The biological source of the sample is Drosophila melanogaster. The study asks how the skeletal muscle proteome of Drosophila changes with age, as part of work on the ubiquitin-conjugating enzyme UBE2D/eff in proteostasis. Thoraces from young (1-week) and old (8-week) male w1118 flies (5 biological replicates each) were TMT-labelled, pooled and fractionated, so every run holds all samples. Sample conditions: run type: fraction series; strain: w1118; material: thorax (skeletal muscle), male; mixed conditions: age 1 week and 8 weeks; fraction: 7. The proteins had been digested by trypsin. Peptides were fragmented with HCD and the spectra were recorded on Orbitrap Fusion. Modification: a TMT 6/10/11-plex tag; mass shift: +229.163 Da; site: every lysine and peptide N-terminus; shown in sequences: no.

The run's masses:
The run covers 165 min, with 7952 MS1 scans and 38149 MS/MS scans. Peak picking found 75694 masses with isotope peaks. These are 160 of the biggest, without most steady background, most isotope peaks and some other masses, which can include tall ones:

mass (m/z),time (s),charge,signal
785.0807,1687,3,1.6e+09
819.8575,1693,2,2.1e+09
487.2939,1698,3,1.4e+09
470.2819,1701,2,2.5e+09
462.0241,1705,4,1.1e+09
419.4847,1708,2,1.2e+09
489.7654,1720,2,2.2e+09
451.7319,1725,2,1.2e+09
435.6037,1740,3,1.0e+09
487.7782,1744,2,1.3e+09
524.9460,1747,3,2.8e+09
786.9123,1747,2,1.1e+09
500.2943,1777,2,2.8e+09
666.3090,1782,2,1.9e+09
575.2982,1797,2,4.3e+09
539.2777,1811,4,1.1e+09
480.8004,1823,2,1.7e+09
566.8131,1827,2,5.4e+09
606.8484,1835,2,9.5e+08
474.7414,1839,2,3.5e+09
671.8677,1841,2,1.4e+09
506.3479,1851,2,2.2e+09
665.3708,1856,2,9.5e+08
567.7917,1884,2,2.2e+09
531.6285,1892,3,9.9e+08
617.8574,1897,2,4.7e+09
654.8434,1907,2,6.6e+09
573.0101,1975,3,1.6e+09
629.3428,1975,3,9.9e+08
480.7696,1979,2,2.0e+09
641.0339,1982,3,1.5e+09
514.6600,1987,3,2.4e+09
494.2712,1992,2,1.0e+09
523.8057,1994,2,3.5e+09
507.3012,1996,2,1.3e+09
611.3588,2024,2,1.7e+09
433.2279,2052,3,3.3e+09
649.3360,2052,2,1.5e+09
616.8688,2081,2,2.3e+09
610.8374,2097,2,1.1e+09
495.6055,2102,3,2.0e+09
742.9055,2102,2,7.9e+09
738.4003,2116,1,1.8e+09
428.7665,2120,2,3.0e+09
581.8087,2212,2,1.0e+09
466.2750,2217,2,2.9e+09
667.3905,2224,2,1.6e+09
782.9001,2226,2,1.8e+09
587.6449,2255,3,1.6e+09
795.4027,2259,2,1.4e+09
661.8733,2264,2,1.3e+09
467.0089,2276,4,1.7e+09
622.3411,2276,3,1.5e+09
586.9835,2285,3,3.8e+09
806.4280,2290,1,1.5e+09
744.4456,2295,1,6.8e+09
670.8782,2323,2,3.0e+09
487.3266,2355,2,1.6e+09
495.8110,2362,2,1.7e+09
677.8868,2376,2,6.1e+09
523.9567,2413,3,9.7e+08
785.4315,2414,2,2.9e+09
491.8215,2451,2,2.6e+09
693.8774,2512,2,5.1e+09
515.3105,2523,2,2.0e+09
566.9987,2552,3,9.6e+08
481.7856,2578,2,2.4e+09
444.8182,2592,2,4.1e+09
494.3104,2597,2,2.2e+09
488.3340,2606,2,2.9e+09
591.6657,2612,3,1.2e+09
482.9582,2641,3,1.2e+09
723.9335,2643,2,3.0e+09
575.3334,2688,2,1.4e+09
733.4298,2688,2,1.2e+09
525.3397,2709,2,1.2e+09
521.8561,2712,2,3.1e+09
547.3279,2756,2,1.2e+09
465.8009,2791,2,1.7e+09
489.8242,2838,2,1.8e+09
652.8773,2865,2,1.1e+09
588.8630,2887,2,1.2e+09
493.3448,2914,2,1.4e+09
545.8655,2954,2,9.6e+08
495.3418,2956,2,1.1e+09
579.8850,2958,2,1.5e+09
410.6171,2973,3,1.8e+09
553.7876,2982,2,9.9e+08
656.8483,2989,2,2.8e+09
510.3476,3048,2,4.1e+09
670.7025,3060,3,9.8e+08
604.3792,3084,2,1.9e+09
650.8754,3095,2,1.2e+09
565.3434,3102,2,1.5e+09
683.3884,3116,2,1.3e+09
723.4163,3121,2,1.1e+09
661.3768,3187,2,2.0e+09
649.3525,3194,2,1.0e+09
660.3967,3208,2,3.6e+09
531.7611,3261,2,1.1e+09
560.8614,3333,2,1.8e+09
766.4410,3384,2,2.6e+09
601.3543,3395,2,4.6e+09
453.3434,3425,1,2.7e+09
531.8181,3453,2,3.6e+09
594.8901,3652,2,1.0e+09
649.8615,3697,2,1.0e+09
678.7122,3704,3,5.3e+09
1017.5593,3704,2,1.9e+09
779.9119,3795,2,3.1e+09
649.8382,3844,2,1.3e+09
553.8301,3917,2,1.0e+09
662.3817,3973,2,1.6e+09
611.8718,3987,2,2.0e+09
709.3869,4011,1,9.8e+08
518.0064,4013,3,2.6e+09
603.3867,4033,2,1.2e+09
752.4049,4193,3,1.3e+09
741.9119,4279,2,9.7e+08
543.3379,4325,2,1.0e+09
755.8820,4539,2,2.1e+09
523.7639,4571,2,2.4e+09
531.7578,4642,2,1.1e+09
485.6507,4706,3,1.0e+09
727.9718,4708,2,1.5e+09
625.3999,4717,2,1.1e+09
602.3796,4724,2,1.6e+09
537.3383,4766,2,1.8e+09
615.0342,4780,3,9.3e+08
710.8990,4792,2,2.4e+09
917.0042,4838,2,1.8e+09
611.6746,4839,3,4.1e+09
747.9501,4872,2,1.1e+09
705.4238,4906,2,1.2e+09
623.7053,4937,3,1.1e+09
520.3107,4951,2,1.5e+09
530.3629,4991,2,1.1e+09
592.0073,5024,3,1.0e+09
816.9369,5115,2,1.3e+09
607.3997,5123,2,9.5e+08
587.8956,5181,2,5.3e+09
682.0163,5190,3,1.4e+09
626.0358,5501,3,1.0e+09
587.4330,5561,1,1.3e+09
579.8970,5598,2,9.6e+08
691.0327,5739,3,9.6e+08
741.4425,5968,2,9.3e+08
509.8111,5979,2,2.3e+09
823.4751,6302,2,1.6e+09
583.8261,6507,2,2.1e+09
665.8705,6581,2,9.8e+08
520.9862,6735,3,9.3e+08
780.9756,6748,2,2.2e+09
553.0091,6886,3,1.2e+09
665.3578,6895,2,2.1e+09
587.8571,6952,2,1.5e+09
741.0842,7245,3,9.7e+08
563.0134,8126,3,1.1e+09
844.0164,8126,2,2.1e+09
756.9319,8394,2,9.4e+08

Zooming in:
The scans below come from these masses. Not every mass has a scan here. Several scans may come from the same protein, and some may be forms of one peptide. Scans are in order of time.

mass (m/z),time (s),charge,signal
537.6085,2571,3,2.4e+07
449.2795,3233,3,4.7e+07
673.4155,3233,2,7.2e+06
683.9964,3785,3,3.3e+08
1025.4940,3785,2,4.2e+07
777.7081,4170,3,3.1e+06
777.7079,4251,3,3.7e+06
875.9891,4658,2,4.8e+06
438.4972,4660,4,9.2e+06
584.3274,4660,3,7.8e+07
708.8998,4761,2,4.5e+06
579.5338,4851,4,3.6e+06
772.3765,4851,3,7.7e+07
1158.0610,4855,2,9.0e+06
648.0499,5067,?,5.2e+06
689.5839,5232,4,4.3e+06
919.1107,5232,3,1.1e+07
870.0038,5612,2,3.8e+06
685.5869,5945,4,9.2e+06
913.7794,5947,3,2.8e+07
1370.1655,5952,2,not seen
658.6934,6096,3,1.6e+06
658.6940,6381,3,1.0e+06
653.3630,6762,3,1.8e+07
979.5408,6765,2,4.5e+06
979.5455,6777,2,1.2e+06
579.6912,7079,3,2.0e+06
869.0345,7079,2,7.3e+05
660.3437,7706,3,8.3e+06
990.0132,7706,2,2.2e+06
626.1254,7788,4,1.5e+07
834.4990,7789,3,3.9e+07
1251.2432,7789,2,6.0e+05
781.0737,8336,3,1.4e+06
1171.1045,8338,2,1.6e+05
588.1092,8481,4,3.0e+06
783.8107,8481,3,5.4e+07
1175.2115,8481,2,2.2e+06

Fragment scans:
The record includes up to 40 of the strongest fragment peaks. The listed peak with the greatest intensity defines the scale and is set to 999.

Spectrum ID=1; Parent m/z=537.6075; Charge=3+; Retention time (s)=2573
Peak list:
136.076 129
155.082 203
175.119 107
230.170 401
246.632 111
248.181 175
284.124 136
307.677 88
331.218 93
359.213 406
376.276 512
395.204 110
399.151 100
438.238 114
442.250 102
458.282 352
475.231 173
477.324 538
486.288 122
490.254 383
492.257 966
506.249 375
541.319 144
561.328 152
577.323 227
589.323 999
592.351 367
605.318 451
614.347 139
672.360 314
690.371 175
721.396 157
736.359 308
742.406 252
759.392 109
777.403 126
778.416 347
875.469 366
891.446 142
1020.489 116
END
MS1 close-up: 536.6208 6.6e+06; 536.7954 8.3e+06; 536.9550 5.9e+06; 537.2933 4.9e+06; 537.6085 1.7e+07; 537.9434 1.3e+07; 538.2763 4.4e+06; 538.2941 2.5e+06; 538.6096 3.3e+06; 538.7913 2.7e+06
Candidate: EVMTSNEVPGYR (almost certain, 99%)
Marked peaks:
175.119	y1
395.204	y3
492.257	y4
246.632	y4++
359.213	b1
458.282	b2
589.323	b3
690.371	b4
777.403	b5
891.446	b6
1020.489	b7
475.231	y4-NH3
672.360	b4-H2O
759.392	b5-H2O
331.218	a1
561.328	a3
155.082	int. PG
136.076	immonium Y
230.170	whole tag
Probably co-isolated: EM(ox)VMPGEDTK, charge 3, m/z 537.61; its peaks: y1 376.276, y2 477.324, b2 506.249, y3 592.351, b3 605.318, y4 721.396, b4 736.359, y5 778.416, y6 875.469

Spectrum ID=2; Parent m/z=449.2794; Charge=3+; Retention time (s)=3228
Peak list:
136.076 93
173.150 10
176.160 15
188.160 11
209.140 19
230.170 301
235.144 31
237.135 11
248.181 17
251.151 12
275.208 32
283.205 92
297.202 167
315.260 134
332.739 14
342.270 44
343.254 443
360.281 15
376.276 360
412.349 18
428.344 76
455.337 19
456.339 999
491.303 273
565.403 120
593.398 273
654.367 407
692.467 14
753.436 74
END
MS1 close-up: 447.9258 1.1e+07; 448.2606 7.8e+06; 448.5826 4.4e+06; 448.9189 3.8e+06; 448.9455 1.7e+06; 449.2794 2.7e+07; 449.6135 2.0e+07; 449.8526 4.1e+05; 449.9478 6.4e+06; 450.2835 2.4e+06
Candidate: ILHVYDK (almost certain, 99%)
Marked peaks:
376.276	y1
491.303	y2
654.367	y3
753.436	y4
343.254	b1
456.339	b2
593.398	b3
297.202	b3++
692.467	b4
315.260	a1
428.344	a2
565.403	a3
209.140	int. HV-CO
237.135	int. HV
251.151	int. LH
136.076	immonium Y
230.170	whole tag

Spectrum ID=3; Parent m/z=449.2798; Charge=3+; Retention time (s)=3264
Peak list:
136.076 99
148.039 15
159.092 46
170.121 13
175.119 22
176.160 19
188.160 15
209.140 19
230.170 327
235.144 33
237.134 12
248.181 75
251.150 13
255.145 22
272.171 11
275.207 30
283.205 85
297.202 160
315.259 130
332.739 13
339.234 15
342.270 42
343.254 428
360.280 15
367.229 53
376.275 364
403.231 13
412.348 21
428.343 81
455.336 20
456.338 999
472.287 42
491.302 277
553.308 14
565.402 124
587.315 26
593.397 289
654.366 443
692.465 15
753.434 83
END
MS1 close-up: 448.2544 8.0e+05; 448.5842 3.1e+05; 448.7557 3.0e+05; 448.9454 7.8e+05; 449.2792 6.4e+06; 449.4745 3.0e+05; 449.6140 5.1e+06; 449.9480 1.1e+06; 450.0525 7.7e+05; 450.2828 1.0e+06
Same precursor as scan 2. Shared peaks include that scan's b2, b3, b3++, b4, y1, y2, y3 and y4.
Candidate: ILHVYDK (almost certain, 99%)
Marked peaks:
376.275	y1
491.302	y2
654.366	y3
753.434	y4
343.254	b1
456.338	b2
593.397	b3
297.202	b3++
692.465	b4
315.259	a1
428.343	a2
565.402	a3
209.140	int. HV-CO
237.134	int. HV
251.150	int. LH
136.076	immonium Y
230.170	whole tag

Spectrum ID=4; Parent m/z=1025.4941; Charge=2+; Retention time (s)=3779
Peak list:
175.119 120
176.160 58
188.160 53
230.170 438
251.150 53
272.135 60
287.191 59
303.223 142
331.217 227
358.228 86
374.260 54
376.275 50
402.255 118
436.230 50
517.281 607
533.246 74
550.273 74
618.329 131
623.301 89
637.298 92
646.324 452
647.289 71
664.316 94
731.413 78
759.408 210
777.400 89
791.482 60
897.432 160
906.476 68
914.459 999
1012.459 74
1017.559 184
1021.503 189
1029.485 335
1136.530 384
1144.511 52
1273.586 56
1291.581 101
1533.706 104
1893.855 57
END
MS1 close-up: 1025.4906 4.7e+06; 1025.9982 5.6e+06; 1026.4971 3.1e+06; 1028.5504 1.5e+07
Candidate: TADEIFDDHLNNFNR (almost certain, 99%)
Marked peaks:
175.119	y1
436.230	y3
550.273	y4
664.316	y5
777.400	y6
914.459	y7
1029.485	y8
1144.511	y9
1291.581	y10
1533.706	y12
331.217	b1
402.255	b2
517.281	b3
646.324	b4
759.408	b5
906.476	b6
1021.503	b7
1136.530	b8
1273.586	b9
637.298	b9++
272.135	y2-NH3
533.246	y4-NH3
647.289	y5-NH3
897.432	y7-NH3
1012.459	y8-NH3
303.223	a1
374.260	a2
618.329	a4
731.413	a5
251.150	int. HL
230.170	whole tag

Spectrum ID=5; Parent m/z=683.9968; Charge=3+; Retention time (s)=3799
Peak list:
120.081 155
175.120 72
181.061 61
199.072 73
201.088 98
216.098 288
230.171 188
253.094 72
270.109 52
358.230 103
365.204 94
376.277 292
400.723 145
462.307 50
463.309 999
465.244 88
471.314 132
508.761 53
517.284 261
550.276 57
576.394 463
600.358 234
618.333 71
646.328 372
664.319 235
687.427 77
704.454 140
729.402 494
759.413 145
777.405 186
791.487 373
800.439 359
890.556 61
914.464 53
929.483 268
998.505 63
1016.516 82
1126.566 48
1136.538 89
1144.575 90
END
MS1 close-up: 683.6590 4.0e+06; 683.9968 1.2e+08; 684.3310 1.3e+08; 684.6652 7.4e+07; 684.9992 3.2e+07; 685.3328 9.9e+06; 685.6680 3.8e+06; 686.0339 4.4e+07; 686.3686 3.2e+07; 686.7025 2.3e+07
Same neutral mass as scan 4, in a different charge state and at about the same time. Shared peaks include that scan's b4, b5, b8, y1, y4, y5, y6 and y7.
Candidate: TADEIFDDHLNNFNR (almost certain, 99%)
Marked peaks:
175.120	y1
550.276	y4
664.319	y5
777.405	y6
914.464	y7
517.284	b3
646.328	b4
759.413	b5
1136.538	b8
618.333	a4
120.081	immonium F
230.171	whole tag

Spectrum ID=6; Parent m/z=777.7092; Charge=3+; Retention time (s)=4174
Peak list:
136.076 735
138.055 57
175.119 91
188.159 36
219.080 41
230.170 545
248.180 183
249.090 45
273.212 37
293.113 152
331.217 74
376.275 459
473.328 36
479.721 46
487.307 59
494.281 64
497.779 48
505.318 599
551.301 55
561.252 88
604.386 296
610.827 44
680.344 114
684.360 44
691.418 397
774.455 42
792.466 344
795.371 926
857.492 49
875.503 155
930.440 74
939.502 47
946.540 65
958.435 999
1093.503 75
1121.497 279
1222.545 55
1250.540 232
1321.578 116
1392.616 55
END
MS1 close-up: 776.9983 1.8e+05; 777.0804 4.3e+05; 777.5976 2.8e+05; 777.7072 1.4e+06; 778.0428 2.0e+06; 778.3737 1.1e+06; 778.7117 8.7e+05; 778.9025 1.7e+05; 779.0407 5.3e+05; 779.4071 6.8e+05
Candidate: TYGEDYYEAAM(ox)TSVEK (almost certain, 99%)
Marked peaks:
376.275	y1
505.318	y2
604.386	y3
691.418	y4
792.466	y5
939.502	y6
331.217	b1
494.281	b2
551.301	b3
680.344	b4
795.371	b5
958.435	b6
1121.497	b7
1250.540	b8
1321.578	b9
1392.616	b10
487.307	y2-H2O
774.455	y5-H2O
875.503	y6-CH4SO
946.540	y7-CH4SO
930.440	a6
1093.503	a7
1222.545	a8
219.080	int. AM(ox)
249.090	int. M(ox)T
293.113	int. YE
136.076	immonium Y
230.170	whole tag

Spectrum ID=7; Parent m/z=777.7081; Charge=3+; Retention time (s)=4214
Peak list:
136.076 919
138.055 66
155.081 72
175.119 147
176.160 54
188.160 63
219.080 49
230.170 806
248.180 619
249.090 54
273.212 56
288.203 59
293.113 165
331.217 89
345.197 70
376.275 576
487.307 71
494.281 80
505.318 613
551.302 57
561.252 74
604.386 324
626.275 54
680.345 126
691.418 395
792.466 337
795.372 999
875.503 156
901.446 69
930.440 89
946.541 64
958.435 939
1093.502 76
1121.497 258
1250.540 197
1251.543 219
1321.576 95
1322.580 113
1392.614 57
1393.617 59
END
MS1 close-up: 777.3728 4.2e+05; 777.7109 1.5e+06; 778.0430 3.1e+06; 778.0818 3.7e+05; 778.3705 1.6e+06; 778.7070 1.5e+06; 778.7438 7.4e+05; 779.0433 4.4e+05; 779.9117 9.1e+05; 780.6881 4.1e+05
The same precursor as scan 6. The peaks in common include that scan's b8, b9, b10, y1, y2, y3, y4 and y5.
Candidate: TYGEDYYEAAM(ox)TSVEK (almost certain, 99%)
Marked peaks:
376.275	y1
505.318	y2
604.386	y3
691.418	y4
792.466	y5
331.217	b1
494.281	b2
551.302	b3
680.345	b4
795.372	b5
958.435	b6
1121.497	b7
1250.540	b8
1321.576	b9
1392.614	b10
487.307	y2-H2O
875.503	y6-CH4SO
946.541	y7-CH4SO
930.440	a6
1093.502	a7
219.080	int. AM(ox)
249.090	int. M(ox)T
293.113	int. YE
136.076	immonium Y
230.170	whole tag
1251.543	b8 isotope
1322.580	b9 isotope
1393.617	b10 isotope

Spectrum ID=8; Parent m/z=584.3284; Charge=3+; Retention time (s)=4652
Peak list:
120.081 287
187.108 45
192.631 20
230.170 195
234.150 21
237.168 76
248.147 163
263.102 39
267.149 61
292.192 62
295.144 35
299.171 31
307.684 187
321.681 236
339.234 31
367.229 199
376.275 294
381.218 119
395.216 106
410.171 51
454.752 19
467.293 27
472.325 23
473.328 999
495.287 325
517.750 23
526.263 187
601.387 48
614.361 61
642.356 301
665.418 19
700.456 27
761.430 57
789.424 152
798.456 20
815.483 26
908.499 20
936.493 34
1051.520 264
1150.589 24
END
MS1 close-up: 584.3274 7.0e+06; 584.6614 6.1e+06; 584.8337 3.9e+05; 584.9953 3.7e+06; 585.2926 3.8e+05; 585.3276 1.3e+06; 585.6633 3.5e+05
Candidate: HQFFFDVQPK (almost certain, 99%)
Marked peaks:
376.275	y1
473.328	y2
237.168	y2++
601.387	y3
700.456	y4
815.483	y5
367.229	b1
495.287	b2
248.147	b2++
642.356	b3
321.681	b3++
789.424	b4
395.216	b4++
936.493	b5
1051.520	b6
526.263	b6++
1150.589	b7
798.456	y5-NH3
517.750	b6-NH3++
339.234	a1
467.293	a2
614.361	a3
761.430	a4
908.499	a5
263.102	int. FD
267.149	int. FF-CO
295.144	int. FF
410.171	int. FFD
120.081	immonium F
230.170	whole tag

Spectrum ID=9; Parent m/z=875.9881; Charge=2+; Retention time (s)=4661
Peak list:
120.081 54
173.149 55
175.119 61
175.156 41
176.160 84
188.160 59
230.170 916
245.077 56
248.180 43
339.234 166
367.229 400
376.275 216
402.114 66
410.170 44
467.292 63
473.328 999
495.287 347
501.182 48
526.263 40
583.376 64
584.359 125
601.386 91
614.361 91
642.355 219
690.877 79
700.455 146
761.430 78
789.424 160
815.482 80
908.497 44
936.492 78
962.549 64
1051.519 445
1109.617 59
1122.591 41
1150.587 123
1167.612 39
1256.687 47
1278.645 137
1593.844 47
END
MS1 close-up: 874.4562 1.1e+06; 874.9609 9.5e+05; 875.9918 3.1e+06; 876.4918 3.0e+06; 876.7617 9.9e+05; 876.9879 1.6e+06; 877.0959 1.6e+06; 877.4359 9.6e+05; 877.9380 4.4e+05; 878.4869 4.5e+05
The same neutral mass as scan 8, at another charge and at about the same time. The peaks in common include scan 8's b6, b6++, b7, y1, y2, y3, y4 and y5.
Candidate: HQFFFDVQPK (almost certain, 99%)
Marked peaks:
376.275	y1
473.328	y2
601.386	y3
700.455	y4
815.482	y5
962.549	y6
1109.617	y7
1256.687	y8
367.229	b1
495.287	b2
642.355	b3
789.424	b4
936.492	b5
1051.519	b6
526.263	b6++
1150.587	b7
1278.645	b8
583.376	y3-H2O
584.359	y3-NH3
339.234	a1
467.292	a2
614.361	a3
761.430	a4
908.497	a5
1122.591	a7
410.170	int. FFD
120.081	immonium F
230.170	whole tag

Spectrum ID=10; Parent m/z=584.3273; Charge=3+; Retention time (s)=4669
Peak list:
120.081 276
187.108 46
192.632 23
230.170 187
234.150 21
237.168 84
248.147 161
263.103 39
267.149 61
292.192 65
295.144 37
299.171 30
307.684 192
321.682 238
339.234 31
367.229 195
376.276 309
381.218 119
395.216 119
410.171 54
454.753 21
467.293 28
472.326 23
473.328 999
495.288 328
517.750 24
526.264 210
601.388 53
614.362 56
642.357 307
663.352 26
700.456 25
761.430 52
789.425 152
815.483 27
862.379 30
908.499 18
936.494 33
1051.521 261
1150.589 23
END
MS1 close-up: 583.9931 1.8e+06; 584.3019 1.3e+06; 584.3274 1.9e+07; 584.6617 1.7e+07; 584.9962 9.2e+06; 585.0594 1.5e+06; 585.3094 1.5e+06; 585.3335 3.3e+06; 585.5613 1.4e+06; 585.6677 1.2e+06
The same neutral mass as scan 9, in a different charge state and at about the same time. Recurring here: that scan's b6, b6++, b7, y1, y2, y3, y4 and y5.
Candidate: HQFFFDVQPK (almost certain, 99%)
Marked peaks:
376.276	y1
473.328	y2
237.168	y2++
601.388	y3
700.456	y4
815.483	y5
367.229	b1
495.288	b2
248.147	b2++
642.357	b3
321.682	b3++
789.425	b4
395.216	b4++
936.494	b5
1051.521	b6
526.264	b6++
1150.589	b7
517.750	b6-NH3++
339.234	a1
467.293	a2
614.362	a3
761.430	a4
908.499	a5
263.103	int. FD
267.149	int. FF-CO
295.144	int. FF
410.171	int. FFD
120.081	immonium F
230.170	whole tag

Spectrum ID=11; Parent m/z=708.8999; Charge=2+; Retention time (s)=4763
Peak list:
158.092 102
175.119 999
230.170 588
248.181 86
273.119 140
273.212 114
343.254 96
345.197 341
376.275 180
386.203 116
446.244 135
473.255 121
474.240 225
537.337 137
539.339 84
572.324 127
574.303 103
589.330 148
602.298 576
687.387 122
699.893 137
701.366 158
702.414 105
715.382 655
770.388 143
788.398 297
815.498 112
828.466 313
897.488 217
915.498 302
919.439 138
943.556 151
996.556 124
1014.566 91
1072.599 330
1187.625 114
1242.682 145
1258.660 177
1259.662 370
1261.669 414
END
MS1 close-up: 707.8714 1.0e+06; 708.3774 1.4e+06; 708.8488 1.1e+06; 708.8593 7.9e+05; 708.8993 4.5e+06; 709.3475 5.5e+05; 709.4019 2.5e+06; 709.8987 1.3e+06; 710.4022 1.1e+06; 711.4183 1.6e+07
Candidate: DEQLISVLDR (almost certain, 99%)
Marked peaks:
175.119	y1
589.330	y5
702.414	y6
815.498	y7
943.556	y8
1072.599	y9
345.197	b1
474.240	b2
602.298	b3
715.382	b4
828.466	b5
915.498	b6
1014.566	b7
1242.682	b9
158.092	y1-NH3
273.119	y2-NH3
386.203	y3-NH3
897.488	b6-H2O
996.556	b7-H2O
446.244	a2
574.303	a3
687.387	a4
699.893	parent-H2O++
230.170	whole tag

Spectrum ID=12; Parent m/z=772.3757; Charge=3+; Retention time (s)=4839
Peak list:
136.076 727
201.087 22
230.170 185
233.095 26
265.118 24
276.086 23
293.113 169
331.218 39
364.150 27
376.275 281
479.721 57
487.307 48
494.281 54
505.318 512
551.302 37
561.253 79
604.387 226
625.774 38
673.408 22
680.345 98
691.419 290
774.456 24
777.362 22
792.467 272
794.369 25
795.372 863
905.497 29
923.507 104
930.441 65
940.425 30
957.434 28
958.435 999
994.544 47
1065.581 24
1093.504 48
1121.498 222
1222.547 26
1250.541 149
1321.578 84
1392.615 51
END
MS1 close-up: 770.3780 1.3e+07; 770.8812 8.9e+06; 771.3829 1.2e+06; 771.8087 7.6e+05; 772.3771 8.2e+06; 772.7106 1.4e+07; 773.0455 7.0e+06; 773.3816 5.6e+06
Against scan 7, the neutral mass is about 16.00 Da lighter. The peaks in common include scan 7's b8, b9, b10, y1, y2, y3, y4 and y5.
Candidate: TYGEDYYEAAMTSVEK (almost certain, 99%)
Marked peaks:
376.275	y1
505.318	y2
604.387	y3
691.419	y4
792.467	y5
923.507	y6
994.544	y7
1065.581	y8
331.218	b1
494.281	b2
551.302	b3
680.345	b4
795.372	b5
958.435	b6
1121.498	b7
1250.541	b8
1321.578	b9
1392.615	b10
487.307	y2-H2O
673.408	y4-H2O
774.456	y5-H2O
905.497	y6-H2O
777.362	b5-H2O
940.425	b6-H2O
930.441	a6
1093.504	a7
1222.547	a8
201.087	int. EA
233.095	int. MT
265.118	int. YE-CO
293.113	int. YE
364.150	int. YEA
136.076	immonium Y
230.170	whole tag

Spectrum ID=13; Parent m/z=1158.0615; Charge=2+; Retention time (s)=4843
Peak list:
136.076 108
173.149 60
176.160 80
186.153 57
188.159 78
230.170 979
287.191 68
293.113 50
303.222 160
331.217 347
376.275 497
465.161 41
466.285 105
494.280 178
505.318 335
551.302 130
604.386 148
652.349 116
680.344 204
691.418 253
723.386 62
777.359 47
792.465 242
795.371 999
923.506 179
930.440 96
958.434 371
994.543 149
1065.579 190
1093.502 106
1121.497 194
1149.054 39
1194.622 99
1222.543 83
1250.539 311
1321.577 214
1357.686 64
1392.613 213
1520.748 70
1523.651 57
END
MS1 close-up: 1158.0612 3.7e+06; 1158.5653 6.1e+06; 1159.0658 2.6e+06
Same neutral mass as scan 12, at another charge and at about the same time. The peaks in common include that scan's y1, y2, y3, y4, y5, y6, y7 and y8.
Candidate: TYGEDYYEAAMTSVEK (almost certain, 99%)
Marked peaks:
376.275	y1
505.318	y2
604.386	y3
691.418	y4
792.465	y5
923.506	y6
994.543	y7
1065.579	y8
1194.622	y9
1357.686	y10
1520.748	y11
331.217	b1
494.280	b2
551.302	b3
680.344	b4
795.371	b5
958.434	b6
1121.497	b7
1250.539	b8
1321.577	b9
1392.613	b10
1523.651	b11
777.359	b5-H2O
303.222	a1
466.285	a2
652.349	a4
930.440	a6
1093.502	a7
1222.543	a8
1149.054	parent-H2O++
293.113	int. YE
465.161	int. YGED
136.076	immonium Y
230.170	whole tag

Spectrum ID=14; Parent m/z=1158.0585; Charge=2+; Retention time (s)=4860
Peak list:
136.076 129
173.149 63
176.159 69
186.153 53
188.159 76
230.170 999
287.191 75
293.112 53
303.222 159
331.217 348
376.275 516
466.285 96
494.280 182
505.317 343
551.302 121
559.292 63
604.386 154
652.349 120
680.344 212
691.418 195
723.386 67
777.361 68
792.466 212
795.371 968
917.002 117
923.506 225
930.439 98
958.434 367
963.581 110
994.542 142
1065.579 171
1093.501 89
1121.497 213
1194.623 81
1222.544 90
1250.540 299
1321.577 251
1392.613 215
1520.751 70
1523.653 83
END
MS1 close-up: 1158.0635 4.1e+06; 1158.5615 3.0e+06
The same neutral mass as scan 12, in a different charge state and at about the same time. Shared peaks include scan 12's y1, y2, y3, y4, y5, y6, y7 and y8.
Candidate: TYGEDYYEAAMTSVEK (almost certain, 99%)
Marked peaks:
376.275	y1
505.317	y2
604.386	y3
691.418	y4
792.466	y5
923.506	y6
994.542	y7
1065.579	y8
1194.623	y9
1520.751	y11
331.217	b1
494.280	b2
551.302	b3
680.344	b4
795.371	b5
958.434	b6
1121.497	b7
1250.540	b8
1321.577	b9
1392.613	b10
1523.653	b11
777.361	b5-H2O
303.222	a1
466.285	a2
652.349	a4
930.439	a6
1093.501	a7
1222.544	a8
293.112	int. YE
136.076	immonium Y
230.170	whole tag

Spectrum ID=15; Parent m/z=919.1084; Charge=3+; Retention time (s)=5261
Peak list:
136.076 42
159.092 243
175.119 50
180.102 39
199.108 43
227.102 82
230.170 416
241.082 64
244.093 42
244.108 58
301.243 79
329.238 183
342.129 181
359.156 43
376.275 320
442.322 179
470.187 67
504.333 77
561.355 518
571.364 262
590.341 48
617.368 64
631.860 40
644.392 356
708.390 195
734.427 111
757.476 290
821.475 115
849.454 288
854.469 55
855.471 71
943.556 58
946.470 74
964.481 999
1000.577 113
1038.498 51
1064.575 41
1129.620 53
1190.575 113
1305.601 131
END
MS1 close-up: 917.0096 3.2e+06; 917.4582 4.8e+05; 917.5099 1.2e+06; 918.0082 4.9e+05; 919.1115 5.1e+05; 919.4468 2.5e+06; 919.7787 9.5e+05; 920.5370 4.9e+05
Candidate: VIEYDDPEDQEEGWLM(ox)GQK (almost certain, 99%)
Marked peaks:
376.275	y1
504.333	y2
561.355	y3
708.390	y4
821.475	y5
1064.575	y7
329.238	b1
442.322	b2
571.364	b3
734.427	b4
849.454	b5
964.481	b6
1190.575	b8
1305.601	b9
644.392	y4-CH4SO
757.476	y5-CH4SO
943.556	y6-CH4SO
1000.577	y7-CH4SO
1129.620	y8-CH4SO
946.470	b6-H2O
301.243	a1
199.108	int. PE-CO
227.102	int. PE
244.093	int. DQ
244.108	int. GW
342.129	int. DPE
470.187	int. PEDQ
136.076	immonium Y
159.092	immonium W
230.170	whole tag

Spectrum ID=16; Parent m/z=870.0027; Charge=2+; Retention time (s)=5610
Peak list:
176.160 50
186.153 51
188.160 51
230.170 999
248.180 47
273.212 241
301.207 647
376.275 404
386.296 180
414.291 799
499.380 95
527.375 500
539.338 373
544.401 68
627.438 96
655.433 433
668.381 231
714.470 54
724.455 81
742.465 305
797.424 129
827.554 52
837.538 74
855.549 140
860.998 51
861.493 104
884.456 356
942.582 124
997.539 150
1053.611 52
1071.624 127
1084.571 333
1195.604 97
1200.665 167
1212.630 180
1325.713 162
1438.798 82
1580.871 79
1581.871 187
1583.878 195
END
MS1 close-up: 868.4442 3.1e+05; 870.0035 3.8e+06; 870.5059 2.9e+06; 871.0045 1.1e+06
Candidate: ALLQSLSEEYK (almost certain, 99%)
Marked peaks:
376.275	y1
539.338	y2
668.381	y3
797.424	y4
884.456	y5
997.539	y6
1084.571	y7
1212.630	y8
1325.713	y9
1438.798	y10
301.207	b1
414.291	b2
527.375	b3
655.433	b4
742.465	b5
855.549	b6
942.582	b7
1071.624	b8
1200.665	b9
1195.604	y8-NH3
724.455	b5-H2O
837.538	b6-H2O
1053.611	b8-H2O
273.212	a1
386.296	a2
499.380	a3
627.438	a4
714.470	a5
827.554	a6
860.998	parent-H2O++
861.493	parent-NH3++
230.170	whole tag

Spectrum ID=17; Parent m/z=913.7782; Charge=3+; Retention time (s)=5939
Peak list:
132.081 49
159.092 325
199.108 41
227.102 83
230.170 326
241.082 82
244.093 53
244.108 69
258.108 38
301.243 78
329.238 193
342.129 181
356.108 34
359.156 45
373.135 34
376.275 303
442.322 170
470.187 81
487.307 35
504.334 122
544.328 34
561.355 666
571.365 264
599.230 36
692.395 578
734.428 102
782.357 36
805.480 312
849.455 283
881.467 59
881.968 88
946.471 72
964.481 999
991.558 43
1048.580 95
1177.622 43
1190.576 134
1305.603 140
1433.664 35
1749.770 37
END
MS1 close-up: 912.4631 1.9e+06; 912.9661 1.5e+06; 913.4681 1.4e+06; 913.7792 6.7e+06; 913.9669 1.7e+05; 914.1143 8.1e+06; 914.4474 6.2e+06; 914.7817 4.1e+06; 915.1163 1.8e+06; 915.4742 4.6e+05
Compared with scan 15, this peptide measures about 15.99 Da lighter. The peaks in common include scan 15's b4, b5, b6, b8, b9, y1, y2 and y3. Shifted by that mass: that scan's y4 to 692.395, y5 to 805.480, y7 to 1048.580.
Candidate: VIEYDDPEDQEEGWLMGQK (almost certain, 99%)
Marked peaks:
376.275	y1
504.334	y2
561.355	y3
692.395	y4
805.480	y5
991.558	y6
1048.580	y7
1177.622	y8
329.238	b1
442.322	b2
571.365	b3
734.428	b4
849.455	b5
964.481	b6
1190.576	b8
1305.603	b9
1433.664	b10
487.307	y2-NH3
544.328	y3-NH3
946.471	b6-H2O
301.243	a1
199.108	int. PE-CO
227.102	int. PE
244.093	int. DQ
244.108	int. GW
258.108	int. QE
342.129	int. DPE
373.135	int. EDQ
470.187	int. PEDQ
599.230	int. PEDQE
159.092	immonium W
230.170	whole tag

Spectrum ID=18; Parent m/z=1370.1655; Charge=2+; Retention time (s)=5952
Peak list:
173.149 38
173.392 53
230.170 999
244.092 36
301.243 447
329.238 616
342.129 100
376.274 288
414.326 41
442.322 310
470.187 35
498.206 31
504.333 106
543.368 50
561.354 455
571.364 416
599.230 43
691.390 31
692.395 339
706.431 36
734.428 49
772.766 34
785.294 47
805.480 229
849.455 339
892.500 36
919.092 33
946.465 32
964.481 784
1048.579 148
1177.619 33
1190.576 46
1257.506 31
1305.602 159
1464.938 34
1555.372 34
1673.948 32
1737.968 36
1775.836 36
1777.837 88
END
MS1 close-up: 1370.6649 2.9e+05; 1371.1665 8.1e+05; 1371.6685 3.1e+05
Same neutral mass as scan 17, in a different charge state and at about the same time. Shared peaks include scan 17's b9, y1, y2, y3, y4, y5, y7 and y8.
Candidate: VIEYDDPEDQEEGWLMGQK (almost certain, 99%)
Marked peaks:
376.274	y1
504.333	y2
561.354	y3
692.395	y4
805.480	y5
1048.579	y7
1177.619	y8
1775.836	y13
329.238	b1
442.322	b2
571.364	b3
734.428	b4
849.455	b5
964.481	b6
1190.576	b8
1305.602	b9
946.465	b6-H2O
301.243	a1
414.326	a2
543.368	a3
706.431	a4
244.092	int. DQ
342.129	int. DPE
470.187	int. PEDQ
599.230	int. PEDQE
230.170	whole tag

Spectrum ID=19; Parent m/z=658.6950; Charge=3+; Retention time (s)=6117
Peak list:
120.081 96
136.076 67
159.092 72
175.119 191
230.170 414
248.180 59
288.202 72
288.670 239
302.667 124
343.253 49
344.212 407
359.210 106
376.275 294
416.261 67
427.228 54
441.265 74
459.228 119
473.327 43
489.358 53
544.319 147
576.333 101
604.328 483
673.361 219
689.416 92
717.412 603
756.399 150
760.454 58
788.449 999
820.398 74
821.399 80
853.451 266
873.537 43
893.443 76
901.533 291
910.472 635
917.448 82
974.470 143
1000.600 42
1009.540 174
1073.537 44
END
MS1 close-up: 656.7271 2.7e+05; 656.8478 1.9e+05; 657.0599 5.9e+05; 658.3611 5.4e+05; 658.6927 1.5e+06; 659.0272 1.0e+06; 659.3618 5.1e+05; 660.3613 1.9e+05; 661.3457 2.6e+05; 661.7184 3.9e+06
Candidate: NPYLALVGPM(ox)EQQLR (almost certain, 99%)
Marked peaks:
175.119	y1
288.202	y2
416.261	y3
544.319	y4
673.361	y5
820.398	y6
917.448	y7
459.228	y7++
974.470	y8
1073.537	y9
344.212	b1
441.265	b2
604.328	b3
717.412	b4
788.449	b5
901.533	b6
1000.600	b7
756.399	y6-CH4SO
853.451	y7-CH4SO
427.228	y7-CH4SO++
910.472	y8-CH4SO
1009.540	y9-CH4SO
576.333	a3
689.416	a4
760.454	a5
873.537	a6
136.076	immonium Y
230.170	whole tag

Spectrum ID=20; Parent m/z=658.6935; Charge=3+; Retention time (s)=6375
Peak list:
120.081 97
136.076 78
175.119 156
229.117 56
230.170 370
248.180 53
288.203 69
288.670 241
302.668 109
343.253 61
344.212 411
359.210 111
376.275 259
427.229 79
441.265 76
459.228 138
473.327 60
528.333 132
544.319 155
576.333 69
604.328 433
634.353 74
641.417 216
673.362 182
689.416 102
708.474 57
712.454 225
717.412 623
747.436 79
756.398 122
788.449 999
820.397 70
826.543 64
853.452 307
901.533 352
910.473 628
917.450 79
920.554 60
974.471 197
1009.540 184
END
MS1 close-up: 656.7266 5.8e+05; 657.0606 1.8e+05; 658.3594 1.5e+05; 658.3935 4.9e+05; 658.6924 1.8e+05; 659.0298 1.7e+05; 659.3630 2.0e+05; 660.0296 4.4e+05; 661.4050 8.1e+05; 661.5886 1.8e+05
The same precursor as scan 19, but 4 min later. Shared peaks include that scan's y1, y2, y4, y5, y6, y7, y7++ and y8.
Candidate: NPYLALVGPM(ox)EQQLR (almost certain, 99%)
Marked peaks:
175.119	y1
288.203	y2
544.319	y4
673.362	y5
820.397	y6
917.450	y7
459.228	y7++
974.471	y8
344.212	b1
441.265	b2
604.328	b3
717.412	b4
788.449	b5
901.533	b6
756.398	y6-CH4SO
853.452	y7-CH4SO
427.229	y7-CH4SO++
910.473	y8-CH4SO
1009.540	y9-CH4SO
576.333	a3
689.416	a4
136.076	immonium Y
230.170	whole tag

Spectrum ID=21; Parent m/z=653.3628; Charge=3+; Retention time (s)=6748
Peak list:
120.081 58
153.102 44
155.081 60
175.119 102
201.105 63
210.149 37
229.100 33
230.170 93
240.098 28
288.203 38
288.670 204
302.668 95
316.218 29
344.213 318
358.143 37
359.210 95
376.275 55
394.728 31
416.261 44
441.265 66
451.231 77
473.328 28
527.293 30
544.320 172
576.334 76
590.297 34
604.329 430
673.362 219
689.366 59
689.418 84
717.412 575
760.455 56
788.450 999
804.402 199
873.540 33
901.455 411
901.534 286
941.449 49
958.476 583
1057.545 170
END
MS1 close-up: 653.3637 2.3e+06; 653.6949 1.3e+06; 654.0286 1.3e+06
Compared with scan 20, the neutral mass is about 15.99 Da lighter. The peaks in common include that scan's b3, b4, b5, b6, y1, y2, y4 and y5. Shifted by that mass, divided by the ion's charge: scan 20's y6 to 804.402, y7 to 901.455, y7++ to 451.231, y8 to 958.476.
Candidate: NPYLALVGPMEQQLR (almost certain, 99%)
Marked peaks:
175.119	y1
288.203	y2
416.261	y3
544.320	y4
673.362	y5
804.402	y6
901.455	y7
451.231	y7++
958.476	y8
1057.545	y9
344.213	b1
441.265	b2
604.329	b3
717.412	b4
788.450	b5
901.534	b6
527.293	y4-NH3
941.449	y8-NH3
316.218	a1
576.334	a3
689.418	a4
760.455	a5
873.540	a6
155.081	int. GP
201.105	int. PM-CO
229.100	int. PM
358.143	int. PME
230.170	whole tag

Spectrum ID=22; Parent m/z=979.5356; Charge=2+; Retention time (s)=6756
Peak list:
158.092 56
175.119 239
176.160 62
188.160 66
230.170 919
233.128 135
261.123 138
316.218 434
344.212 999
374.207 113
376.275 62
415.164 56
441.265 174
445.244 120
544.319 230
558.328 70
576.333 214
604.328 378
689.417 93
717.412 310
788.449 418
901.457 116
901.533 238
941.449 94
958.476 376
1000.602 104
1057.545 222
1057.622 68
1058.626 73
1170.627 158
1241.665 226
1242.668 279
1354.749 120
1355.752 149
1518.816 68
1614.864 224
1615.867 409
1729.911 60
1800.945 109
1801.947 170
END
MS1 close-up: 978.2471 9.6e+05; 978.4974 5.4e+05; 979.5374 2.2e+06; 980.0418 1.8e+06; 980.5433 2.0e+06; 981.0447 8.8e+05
The same neutral mass as scan 21, in a different charge state and at about the same time. Shared peaks include scan 21's b4, b5, b6, y1, y4, y7, y8 and y9.
Candidate: NPYLALVGPMEQQLR (almost certain, 99%)
Marked peaks:
175.119	y1
544.319	y4
901.457	y7
958.476	y8
1057.545	y9
1170.627	y10
1241.665	y11
1354.749	y12
1614.864	y14
344.212	b1
441.265	b2
604.328	b3
717.412	b4
788.449	b5
901.533	b6
1000.602	b7
1057.622	b8
158.092	y1-NH3
941.449	y8-NH3
316.218	a1
576.333	a3
689.417	a4
233.128	int. PY-CO
261.123	int. PY
374.207	int. PYL
415.164	int. GPME
445.244	int. PYLA
558.328	int. PYLAL
230.170	whole tag
1058.626	b8 isotope
1242.668	y11 isotope
1355.752	y12 isotope
1615.867	y14 isotope

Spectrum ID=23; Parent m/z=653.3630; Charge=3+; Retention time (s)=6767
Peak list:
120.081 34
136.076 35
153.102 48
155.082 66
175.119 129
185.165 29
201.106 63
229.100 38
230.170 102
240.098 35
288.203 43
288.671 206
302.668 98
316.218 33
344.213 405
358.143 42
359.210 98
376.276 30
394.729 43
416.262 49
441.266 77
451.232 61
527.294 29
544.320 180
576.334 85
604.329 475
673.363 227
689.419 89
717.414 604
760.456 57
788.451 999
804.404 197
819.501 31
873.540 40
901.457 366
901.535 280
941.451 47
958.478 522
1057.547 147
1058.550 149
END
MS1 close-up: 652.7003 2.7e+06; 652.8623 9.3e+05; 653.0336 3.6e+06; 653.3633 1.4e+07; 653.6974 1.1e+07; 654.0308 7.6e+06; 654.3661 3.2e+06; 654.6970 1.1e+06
The same precursor as scan 21 and at about the same time. Recurring here: that scan's y3, y4, y5, y6, y7, y7++, y8 and y9.
Candidate: NPYLALVGPMEQQLR (almost certain, 99%)
Marked peaks:
175.119	y1
288.203	y2
416.262	y3
544.320	y4
673.363	y5
804.404	y6
901.457	y7
451.232	y7++
958.478	y8
1057.547	y9
344.213	b1
441.266	b2
604.329	b3
717.414	b4
788.451	b5
901.535	b6
527.294	y4-NH3
941.451	y8-NH3
316.218	a1
576.334	a3
689.419	a4
760.456	a5
873.540	a6
155.082	int. GP
201.106	int. PM-CO
229.100	int. PM
358.143	int. PME
136.076	immonium Y
230.170	whole tag
1058.550	y9 isotope

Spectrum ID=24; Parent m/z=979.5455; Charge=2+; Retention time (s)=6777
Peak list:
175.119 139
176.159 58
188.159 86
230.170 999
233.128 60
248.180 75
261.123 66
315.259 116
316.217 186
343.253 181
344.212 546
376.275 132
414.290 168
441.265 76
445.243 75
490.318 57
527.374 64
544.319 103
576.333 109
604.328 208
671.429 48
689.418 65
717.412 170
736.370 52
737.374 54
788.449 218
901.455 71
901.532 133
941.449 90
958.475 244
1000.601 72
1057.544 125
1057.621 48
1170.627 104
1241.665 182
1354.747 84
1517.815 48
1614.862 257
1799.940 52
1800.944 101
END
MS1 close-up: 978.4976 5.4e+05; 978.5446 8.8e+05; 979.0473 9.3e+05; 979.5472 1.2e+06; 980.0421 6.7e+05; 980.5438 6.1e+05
Same neutral mass as scan 23, in a different charge state and at about the same time. Recurring here: scan 23's b4, b5, b6, y1, y4, y7, y8 and y9.
Candidate: NPYLALVGPMEQQLR (highly likely, 90%)
Marked peaks:
175.119	y1
544.319	y4
901.455	y7
958.475	y8
1057.544	y9
1170.627	y10
1241.665	y11
1354.747	y12
1517.815	y13
1614.862	y14
344.212	b1
441.265	b2
604.328	b3
717.412	b4
788.449	b5
901.532	b6
1000.601	b7
1057.621	b8
941.449	y8-NH3
316.217	a1
576.333	a3
689.418	a4
233.128	int. PY-CO
261.123	int. PY
445.243	int. PYLA
230.170	whole tag

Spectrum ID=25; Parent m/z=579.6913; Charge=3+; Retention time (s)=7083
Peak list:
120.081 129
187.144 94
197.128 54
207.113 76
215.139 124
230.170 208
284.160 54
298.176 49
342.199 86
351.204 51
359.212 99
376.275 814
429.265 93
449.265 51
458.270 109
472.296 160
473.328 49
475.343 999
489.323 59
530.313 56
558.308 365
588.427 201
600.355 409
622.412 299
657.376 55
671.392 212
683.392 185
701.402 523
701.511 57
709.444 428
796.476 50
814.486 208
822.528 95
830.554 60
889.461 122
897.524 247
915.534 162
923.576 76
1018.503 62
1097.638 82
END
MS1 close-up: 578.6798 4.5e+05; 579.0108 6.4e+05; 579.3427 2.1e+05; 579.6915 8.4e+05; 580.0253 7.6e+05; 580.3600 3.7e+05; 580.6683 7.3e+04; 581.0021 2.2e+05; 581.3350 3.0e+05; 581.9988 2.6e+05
Candidate: ELQTLTLSFVK (almost certain, 99%)
Marked peaks:
376.275	y1
475.343	y2
622.412	y3
709.444	y4
822.528	y5
923.576	y6
359.212	b1
472.296	b2
600.355	b3
701.402	b4
814.486	b5
915.534	b6
683.392	b4-H2O
796.476	b5-H2O
897.524	b6-H2O
1097.638	b8-H2O
187.144	int. TL-CO
197.128	int. TL-H2O
215.139	int. TL
120.081	immonium F
230.170	whole tag

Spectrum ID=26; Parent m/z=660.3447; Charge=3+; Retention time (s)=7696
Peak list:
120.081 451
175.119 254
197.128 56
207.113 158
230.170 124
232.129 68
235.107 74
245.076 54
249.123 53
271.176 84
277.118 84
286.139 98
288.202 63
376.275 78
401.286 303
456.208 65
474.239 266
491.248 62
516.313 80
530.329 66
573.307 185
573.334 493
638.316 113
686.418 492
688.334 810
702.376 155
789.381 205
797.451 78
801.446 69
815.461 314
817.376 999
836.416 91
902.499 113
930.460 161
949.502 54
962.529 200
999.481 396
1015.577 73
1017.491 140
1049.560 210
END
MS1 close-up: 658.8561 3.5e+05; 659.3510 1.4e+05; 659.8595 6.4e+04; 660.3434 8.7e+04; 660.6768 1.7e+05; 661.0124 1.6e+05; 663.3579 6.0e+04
Candidate: EDVDELSFEIGDLIR (almost certain, 99%)
Marked peaks:
175.119	y1
288.202	y2
401.286	y3
516.313	y4
573.334	y5
686.418	y6
815.461	y7
962.529	y8
1049.560	y9
474.239	b2
573.307	b3
688.334	b4
817.376	b5
930.460	b6
1017.491	b7
271.176	y2-NH3
797.451	y7-H2O
999.481	b7-H2O
789.381	a5
207.113	int. SF-CO
235.107	int. SF
245.076	int. DE
249.123	int. FE-CO
277.118	int. FE
286.139	int. IGD
120.081	immonium F
230.170	whole tag

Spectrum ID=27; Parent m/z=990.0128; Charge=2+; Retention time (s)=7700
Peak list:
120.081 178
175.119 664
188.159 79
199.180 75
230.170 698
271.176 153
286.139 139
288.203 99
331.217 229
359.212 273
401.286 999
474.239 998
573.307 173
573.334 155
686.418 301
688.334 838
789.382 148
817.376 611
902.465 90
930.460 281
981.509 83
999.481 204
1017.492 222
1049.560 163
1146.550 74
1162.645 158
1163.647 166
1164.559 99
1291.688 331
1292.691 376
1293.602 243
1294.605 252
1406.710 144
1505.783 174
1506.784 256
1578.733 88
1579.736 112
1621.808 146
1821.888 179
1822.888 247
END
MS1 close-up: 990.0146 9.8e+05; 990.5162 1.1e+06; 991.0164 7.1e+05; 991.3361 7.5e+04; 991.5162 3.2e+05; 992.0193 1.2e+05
Same neutral mass as scan 26, at another charge and at about the same time. Recurring here: that scan's b6, b7, y1, y2, y3, y5, y6 and y9.
Candidate: EDVDELSFEIGDLIR (almost certain, 99%)
Marked peaks:
175.119	y1
288.203	y2
401.286	y3
573.334	y5
686.418	y6
1049.560	y9
1162.645	y10
1291.688	y11
1505.783	y13
359.212	b1
474.239	b2
573.307	b3
688.334	b4
817.376	b5
930.460	b6
1017.492	b7
1164.559	b8
1293.602	b9
1578.733	b12
271.176	y2-NH3
999.481	b7-H2O
1146.550	b8-H2O
331.217	a1
789.382	a5
902.465	a6
286.139	int. IGD
120.081	immonium F
230.170	whole tag
1163.647	y10 isotope
1292.691	y11 isotope
1294.605	b9 isotope
1506.784	y13 isotope
1579.736	b12 isotope

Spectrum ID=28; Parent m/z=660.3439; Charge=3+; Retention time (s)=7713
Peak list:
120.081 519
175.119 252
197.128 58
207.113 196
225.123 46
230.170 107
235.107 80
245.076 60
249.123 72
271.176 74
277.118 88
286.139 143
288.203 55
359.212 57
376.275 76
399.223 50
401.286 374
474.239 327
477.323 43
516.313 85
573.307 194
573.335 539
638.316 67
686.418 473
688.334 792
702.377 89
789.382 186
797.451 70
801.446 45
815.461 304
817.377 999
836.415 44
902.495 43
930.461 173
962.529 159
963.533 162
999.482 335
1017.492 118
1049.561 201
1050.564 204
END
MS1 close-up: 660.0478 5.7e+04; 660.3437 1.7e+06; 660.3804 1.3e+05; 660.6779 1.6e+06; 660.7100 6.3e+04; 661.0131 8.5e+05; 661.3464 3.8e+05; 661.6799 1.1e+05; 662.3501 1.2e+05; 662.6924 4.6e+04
Same neutral mass as scan 27, at another charge and at about the same time. Recurring here: scan 27's b6, b7, y1, y2, y3, y5, y6 and y9.
Candidate: EDVDELSFEIGDLIR (almost certain, 99%)
Marked peaks:
175.119	y1
288.203	y2
401.286	y3
516.313	y4
573.335	y5
686.418	y6
815.461	y7
962.529	y8
1049.561	y9
359.212	b1
474.239	b2
573.307	b3
688.334	b4
817.377	b5
930.461	b6
1017.492	b7
271.176	y2-NH3
797.451	y7-H2O
999.482	b7-H2O
789.382	a5
207.113	int. SF-CO
235.107	int. SF
245.076	int. DE
249.123	int. FE-CO
277.118	int. FE
286.139	int. IGD
399.223	int. IGDL
120.081	immonium F
230.170	whole tag
963.533	y8 isotope
1050.564	y9 isotope

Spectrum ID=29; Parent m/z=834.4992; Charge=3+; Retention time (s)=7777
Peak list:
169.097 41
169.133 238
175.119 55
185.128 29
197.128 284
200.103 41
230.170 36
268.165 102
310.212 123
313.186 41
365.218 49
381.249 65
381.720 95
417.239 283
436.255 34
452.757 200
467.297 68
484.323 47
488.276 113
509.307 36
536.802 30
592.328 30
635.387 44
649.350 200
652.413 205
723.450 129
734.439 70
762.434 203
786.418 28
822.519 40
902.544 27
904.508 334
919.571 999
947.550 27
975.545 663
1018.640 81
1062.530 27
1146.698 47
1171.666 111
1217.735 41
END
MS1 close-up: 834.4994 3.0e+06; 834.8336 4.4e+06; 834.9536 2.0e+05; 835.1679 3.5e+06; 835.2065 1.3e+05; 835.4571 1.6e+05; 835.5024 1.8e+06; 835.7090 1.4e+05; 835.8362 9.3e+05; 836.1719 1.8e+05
Candidate: TFNGIAAAPVIAQVPVAPAPVLR (almost certain, 99%)
Marked peaks:
175.119	y1
484.323	y4
652.413	y6
723.450	y7
822.519	y8
919.571	y9
1018.640	y10
1146.698	y11
1217.735	y12
592.328	b3
649.350	b4
762.434	b5
904.508	b7
975.545	b8
1171.666	b10
467.297	y4-NH3
635.387	y6-NH3
902.544	y9-NH3
734.439	a5
947.550	a8
169.097	int. AP
169.133	int. PV-CO
185.128	int. IA
197.128	int. PV
200.103	int. AQ
268.165	int. APV
310.212	int. PVI
313.186	int. IAQ
365.218	int. PVAP
381.249	int. APVI
436.255	int. PVAPA
509.307	int. PVIAQ
230.170	whole tag

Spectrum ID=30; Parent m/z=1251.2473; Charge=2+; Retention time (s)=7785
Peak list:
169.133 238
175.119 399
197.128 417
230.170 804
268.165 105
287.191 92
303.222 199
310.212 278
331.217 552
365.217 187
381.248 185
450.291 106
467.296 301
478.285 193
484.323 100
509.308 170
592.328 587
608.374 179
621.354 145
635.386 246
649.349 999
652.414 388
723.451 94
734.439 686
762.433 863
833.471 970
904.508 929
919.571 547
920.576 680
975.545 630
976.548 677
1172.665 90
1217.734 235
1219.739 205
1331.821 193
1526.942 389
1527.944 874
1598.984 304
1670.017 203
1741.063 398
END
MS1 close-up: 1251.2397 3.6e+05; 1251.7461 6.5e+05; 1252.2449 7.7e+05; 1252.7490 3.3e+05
Same neutral mass as scan 29, at another charge and at about the same time. The peaks in common include scan 29's b7, b8, y1, y4, y6, y7, y9 and y12.
Candidate: TFNGIAAAPVIAQVPVAPAPVLR (almost certain, 99%)
Marked peaks:
175.119	y1
484.323	y4
652.414	y6
723.451	y7
919.571	y9
1217.734	y12
1526.942	y15
331.217	b1
478.285	b2
592.328	b3
649.349	b4
762.433	b5
833.471	b6
904.508	b7
975.545	b8
467.296	y4-NH3
635.386	y6-NH3
303.222	a1
450.291	a2
621.354	a4
734.439	a5
169.133	int. PV-CO
197.128	int. PV
268.165	int. APV
310.212	int. PVI
365.217	int. PVAP
381.248	int. APVI
509.308	int. PVIAQ
608.374	int. PVIAQV
230.170	whole tag
976.548	b8 isotope

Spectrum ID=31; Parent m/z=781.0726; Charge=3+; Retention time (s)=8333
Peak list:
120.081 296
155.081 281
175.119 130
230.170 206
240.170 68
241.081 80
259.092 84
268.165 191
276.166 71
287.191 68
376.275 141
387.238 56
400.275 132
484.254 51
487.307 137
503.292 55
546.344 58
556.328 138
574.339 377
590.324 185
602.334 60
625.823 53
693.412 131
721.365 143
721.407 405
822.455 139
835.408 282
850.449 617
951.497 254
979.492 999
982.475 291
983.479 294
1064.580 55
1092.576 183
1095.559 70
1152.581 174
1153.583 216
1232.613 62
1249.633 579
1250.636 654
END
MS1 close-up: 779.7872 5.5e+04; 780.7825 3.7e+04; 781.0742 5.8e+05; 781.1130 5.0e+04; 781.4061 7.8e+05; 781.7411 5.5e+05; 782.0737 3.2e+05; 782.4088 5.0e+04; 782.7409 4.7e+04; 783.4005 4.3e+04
Candidate: GLSSFEELPGLFNMSNITR (almost certain, 99%)
Marked peaks:
175.119	y1
276.166	y2
503.292	y4
590.324	y5
721.365	y6
835.408	y7
982.475	y8
1095.559	y9
1152.581	y10
1249.633	y11
287.191	b1
400.275	b2
487.307	b3
574.339	b4
721.407	b5
850.449	b6
979.492	b7
1092.576	b8
1232.613	y11-NH3
556.328	b4-H2O
546.344	a4
693.412	a5
822.455	a6
951.497	a7
1064.580	a8
155.081	int. PG
241.081	int. EE-H2O
259.092	int. EE
268.165	int. LPG
120.081	immonium F
230.170	whole tag
983.479	y8 isotope
1153.583	y10 isotope
1250.636	y11 isotope

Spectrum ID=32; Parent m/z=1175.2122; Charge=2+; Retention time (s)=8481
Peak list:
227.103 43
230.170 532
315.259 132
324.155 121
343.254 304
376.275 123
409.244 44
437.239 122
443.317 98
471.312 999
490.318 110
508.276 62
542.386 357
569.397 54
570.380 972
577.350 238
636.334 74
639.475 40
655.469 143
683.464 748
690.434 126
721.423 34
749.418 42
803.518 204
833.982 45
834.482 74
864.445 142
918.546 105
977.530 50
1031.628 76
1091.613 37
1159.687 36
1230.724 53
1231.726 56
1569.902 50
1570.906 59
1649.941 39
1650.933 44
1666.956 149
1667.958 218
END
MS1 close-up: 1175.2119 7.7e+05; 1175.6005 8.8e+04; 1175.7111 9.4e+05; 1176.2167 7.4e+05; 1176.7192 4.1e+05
Candidate: LQVLPPEIAQLDLLSNK (almost certain, 99%)
Marked peaks:
376.275	y1
490.318	y2
577.350	y3
690.434	y4
803.518	y5
918.546	y6
1031.628	y7
1159.687	y8
1230.724	y9
1569.902	y12
1666.956	y13
833.982	y13++
343.254	b1
471.312	b2
570.380	b3
683.464	b4
1649.941	y13-NH3
315.259	a1
443.317	a2
542.386	a3
655.469	a4
227.103	int. PE
324.155	int. PPE
437.239	int. LPPE
508.276	int. PPEIA
636.334	int. PPEIAQ
230.170	whole tag
834.482	y13++ isotope
1231.726	y9 isotope
1570.906	y12 isotope
1650.933	y13-NH3 isotope
1667.958	y13 isotope

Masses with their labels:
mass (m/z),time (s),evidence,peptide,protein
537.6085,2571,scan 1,EVMTSNEVPGYR,emp
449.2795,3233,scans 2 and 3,ILHVYDK,emp
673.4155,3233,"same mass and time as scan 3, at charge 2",ILHVYDK,emp
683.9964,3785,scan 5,TADEIFDDHLNNFNR,Amph
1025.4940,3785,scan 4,TADEIFDDHLNNFNR,Amph
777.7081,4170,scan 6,TYGEDYYEAAM(ox)TSVEK,GH26015p (Q7K3N4)
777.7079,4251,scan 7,TYGEDYYEAAM(ox)TSVEK,GH26015p (Q7K3N4)
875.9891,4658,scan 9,HQFFFDVQPK,emp
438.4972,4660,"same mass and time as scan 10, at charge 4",HQFFFDVQPK,emp
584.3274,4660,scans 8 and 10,HQFFFDVQPK,emp
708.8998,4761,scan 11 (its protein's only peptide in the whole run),DEQLISVLDR,Ars2 (rests on one peptide)
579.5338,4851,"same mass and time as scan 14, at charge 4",TYGEDYYEAAMTSVEK,GH26015p (Q7K3N4)
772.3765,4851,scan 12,TYGEDYYEAAMTSVEK,GH26015p (Q7K3N4)
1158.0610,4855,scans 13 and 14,TYGEDYYEAAMTSVEK,GH26015p (Q7K3N4)
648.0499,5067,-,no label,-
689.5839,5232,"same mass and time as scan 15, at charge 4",VIEYDDPEDQEEGWLM(ox)GQK,Amph
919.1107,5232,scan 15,VIEYDDPEDQEEGWLM(ox)GQK,Amph
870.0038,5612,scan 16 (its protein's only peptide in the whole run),ALLQSLSEEYK,mRpS30 (rests on one peptide)
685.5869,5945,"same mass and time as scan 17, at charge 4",VIEYDDPEDQEEGWLMGQK,Amph
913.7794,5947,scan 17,VIEYDDPEDQEEGWLMGQK,Amph
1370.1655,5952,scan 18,VIEYDDPEDQEEGWLMGQK,Amph
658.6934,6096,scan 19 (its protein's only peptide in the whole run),NPYLALVGPM(ox)EQQLR,Hsp23 (rests on one peptide)
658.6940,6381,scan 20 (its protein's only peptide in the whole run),NPYLALVGPM(ox)EQQLR,Hsp23 (rests on one peptide)
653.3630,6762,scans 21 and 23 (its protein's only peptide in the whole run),NPYLALVGPMEQQLR,Hsp23 (rests on one peptide)
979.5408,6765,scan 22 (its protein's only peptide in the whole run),NPYLALVGPMEQQLR,Hsp23 (rests on one peptide)
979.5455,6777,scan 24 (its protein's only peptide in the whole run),NPYLALVGPMEQQLR,Hsp23 (rests on one peptide)
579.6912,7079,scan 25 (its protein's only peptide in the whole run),ELQTLTLSFVK,CG3149 (rests on one peptide)
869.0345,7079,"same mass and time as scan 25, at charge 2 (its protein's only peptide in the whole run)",ELQTLTLSFVK,CG3149 (rests on one peptide)
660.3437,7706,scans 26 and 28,EDVDELSFEIGDLIR,Amph
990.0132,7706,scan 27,EDVDELSFEIGDLIR,Amph
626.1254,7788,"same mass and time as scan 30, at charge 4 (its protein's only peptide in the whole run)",TFNGIAAAPVIAQVPVAPAPVLR,IP04080p (Q4V4J0) (rests on one peptide)
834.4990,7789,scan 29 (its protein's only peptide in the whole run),TFNGIAAAPVIAQVPVAPAPVLR,IP04080p (Q4V4J0) (rests on one peptide)
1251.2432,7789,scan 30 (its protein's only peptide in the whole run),TFNGIAAAPVIAQVPVAPAPVLR,IP04080p (Q4V4J0) (rests on one peptide)
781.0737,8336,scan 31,GLSSFEELPGLFNMSNITR,ics
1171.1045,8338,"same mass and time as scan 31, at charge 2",GLSSFEELPGLFNMSNITR,ics
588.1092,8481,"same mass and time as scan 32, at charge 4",LQVLPPEIAQLDLLSNK,ics
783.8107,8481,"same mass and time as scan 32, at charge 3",LQVLPPEIAQLDLLSNK,ics
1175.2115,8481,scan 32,LQVLPPEIAQLDLLSNK,ics

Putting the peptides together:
- Scans 1, 2, 3, 8, 9 and 10: 3 peptides of Scavenger receptor class B member 1 (emp, Q8IGY0). These scans cover residues 363-369, 382-393 and 467-476 of its 601 residues.
- Scans 4, 5, 15, 17, 18, 26, 27 and 28: 3 peptides of Amphiphysin (Amph, Q7KLE5). These scans cover residues 34-48 and 552-585 of its 602 residues.
- Scans 31 and 32: 2 peptides of Ras suppressor protein 1 (ics, Q9V428). These scans cover residues 36-54 and 202-218 of its 283 residues.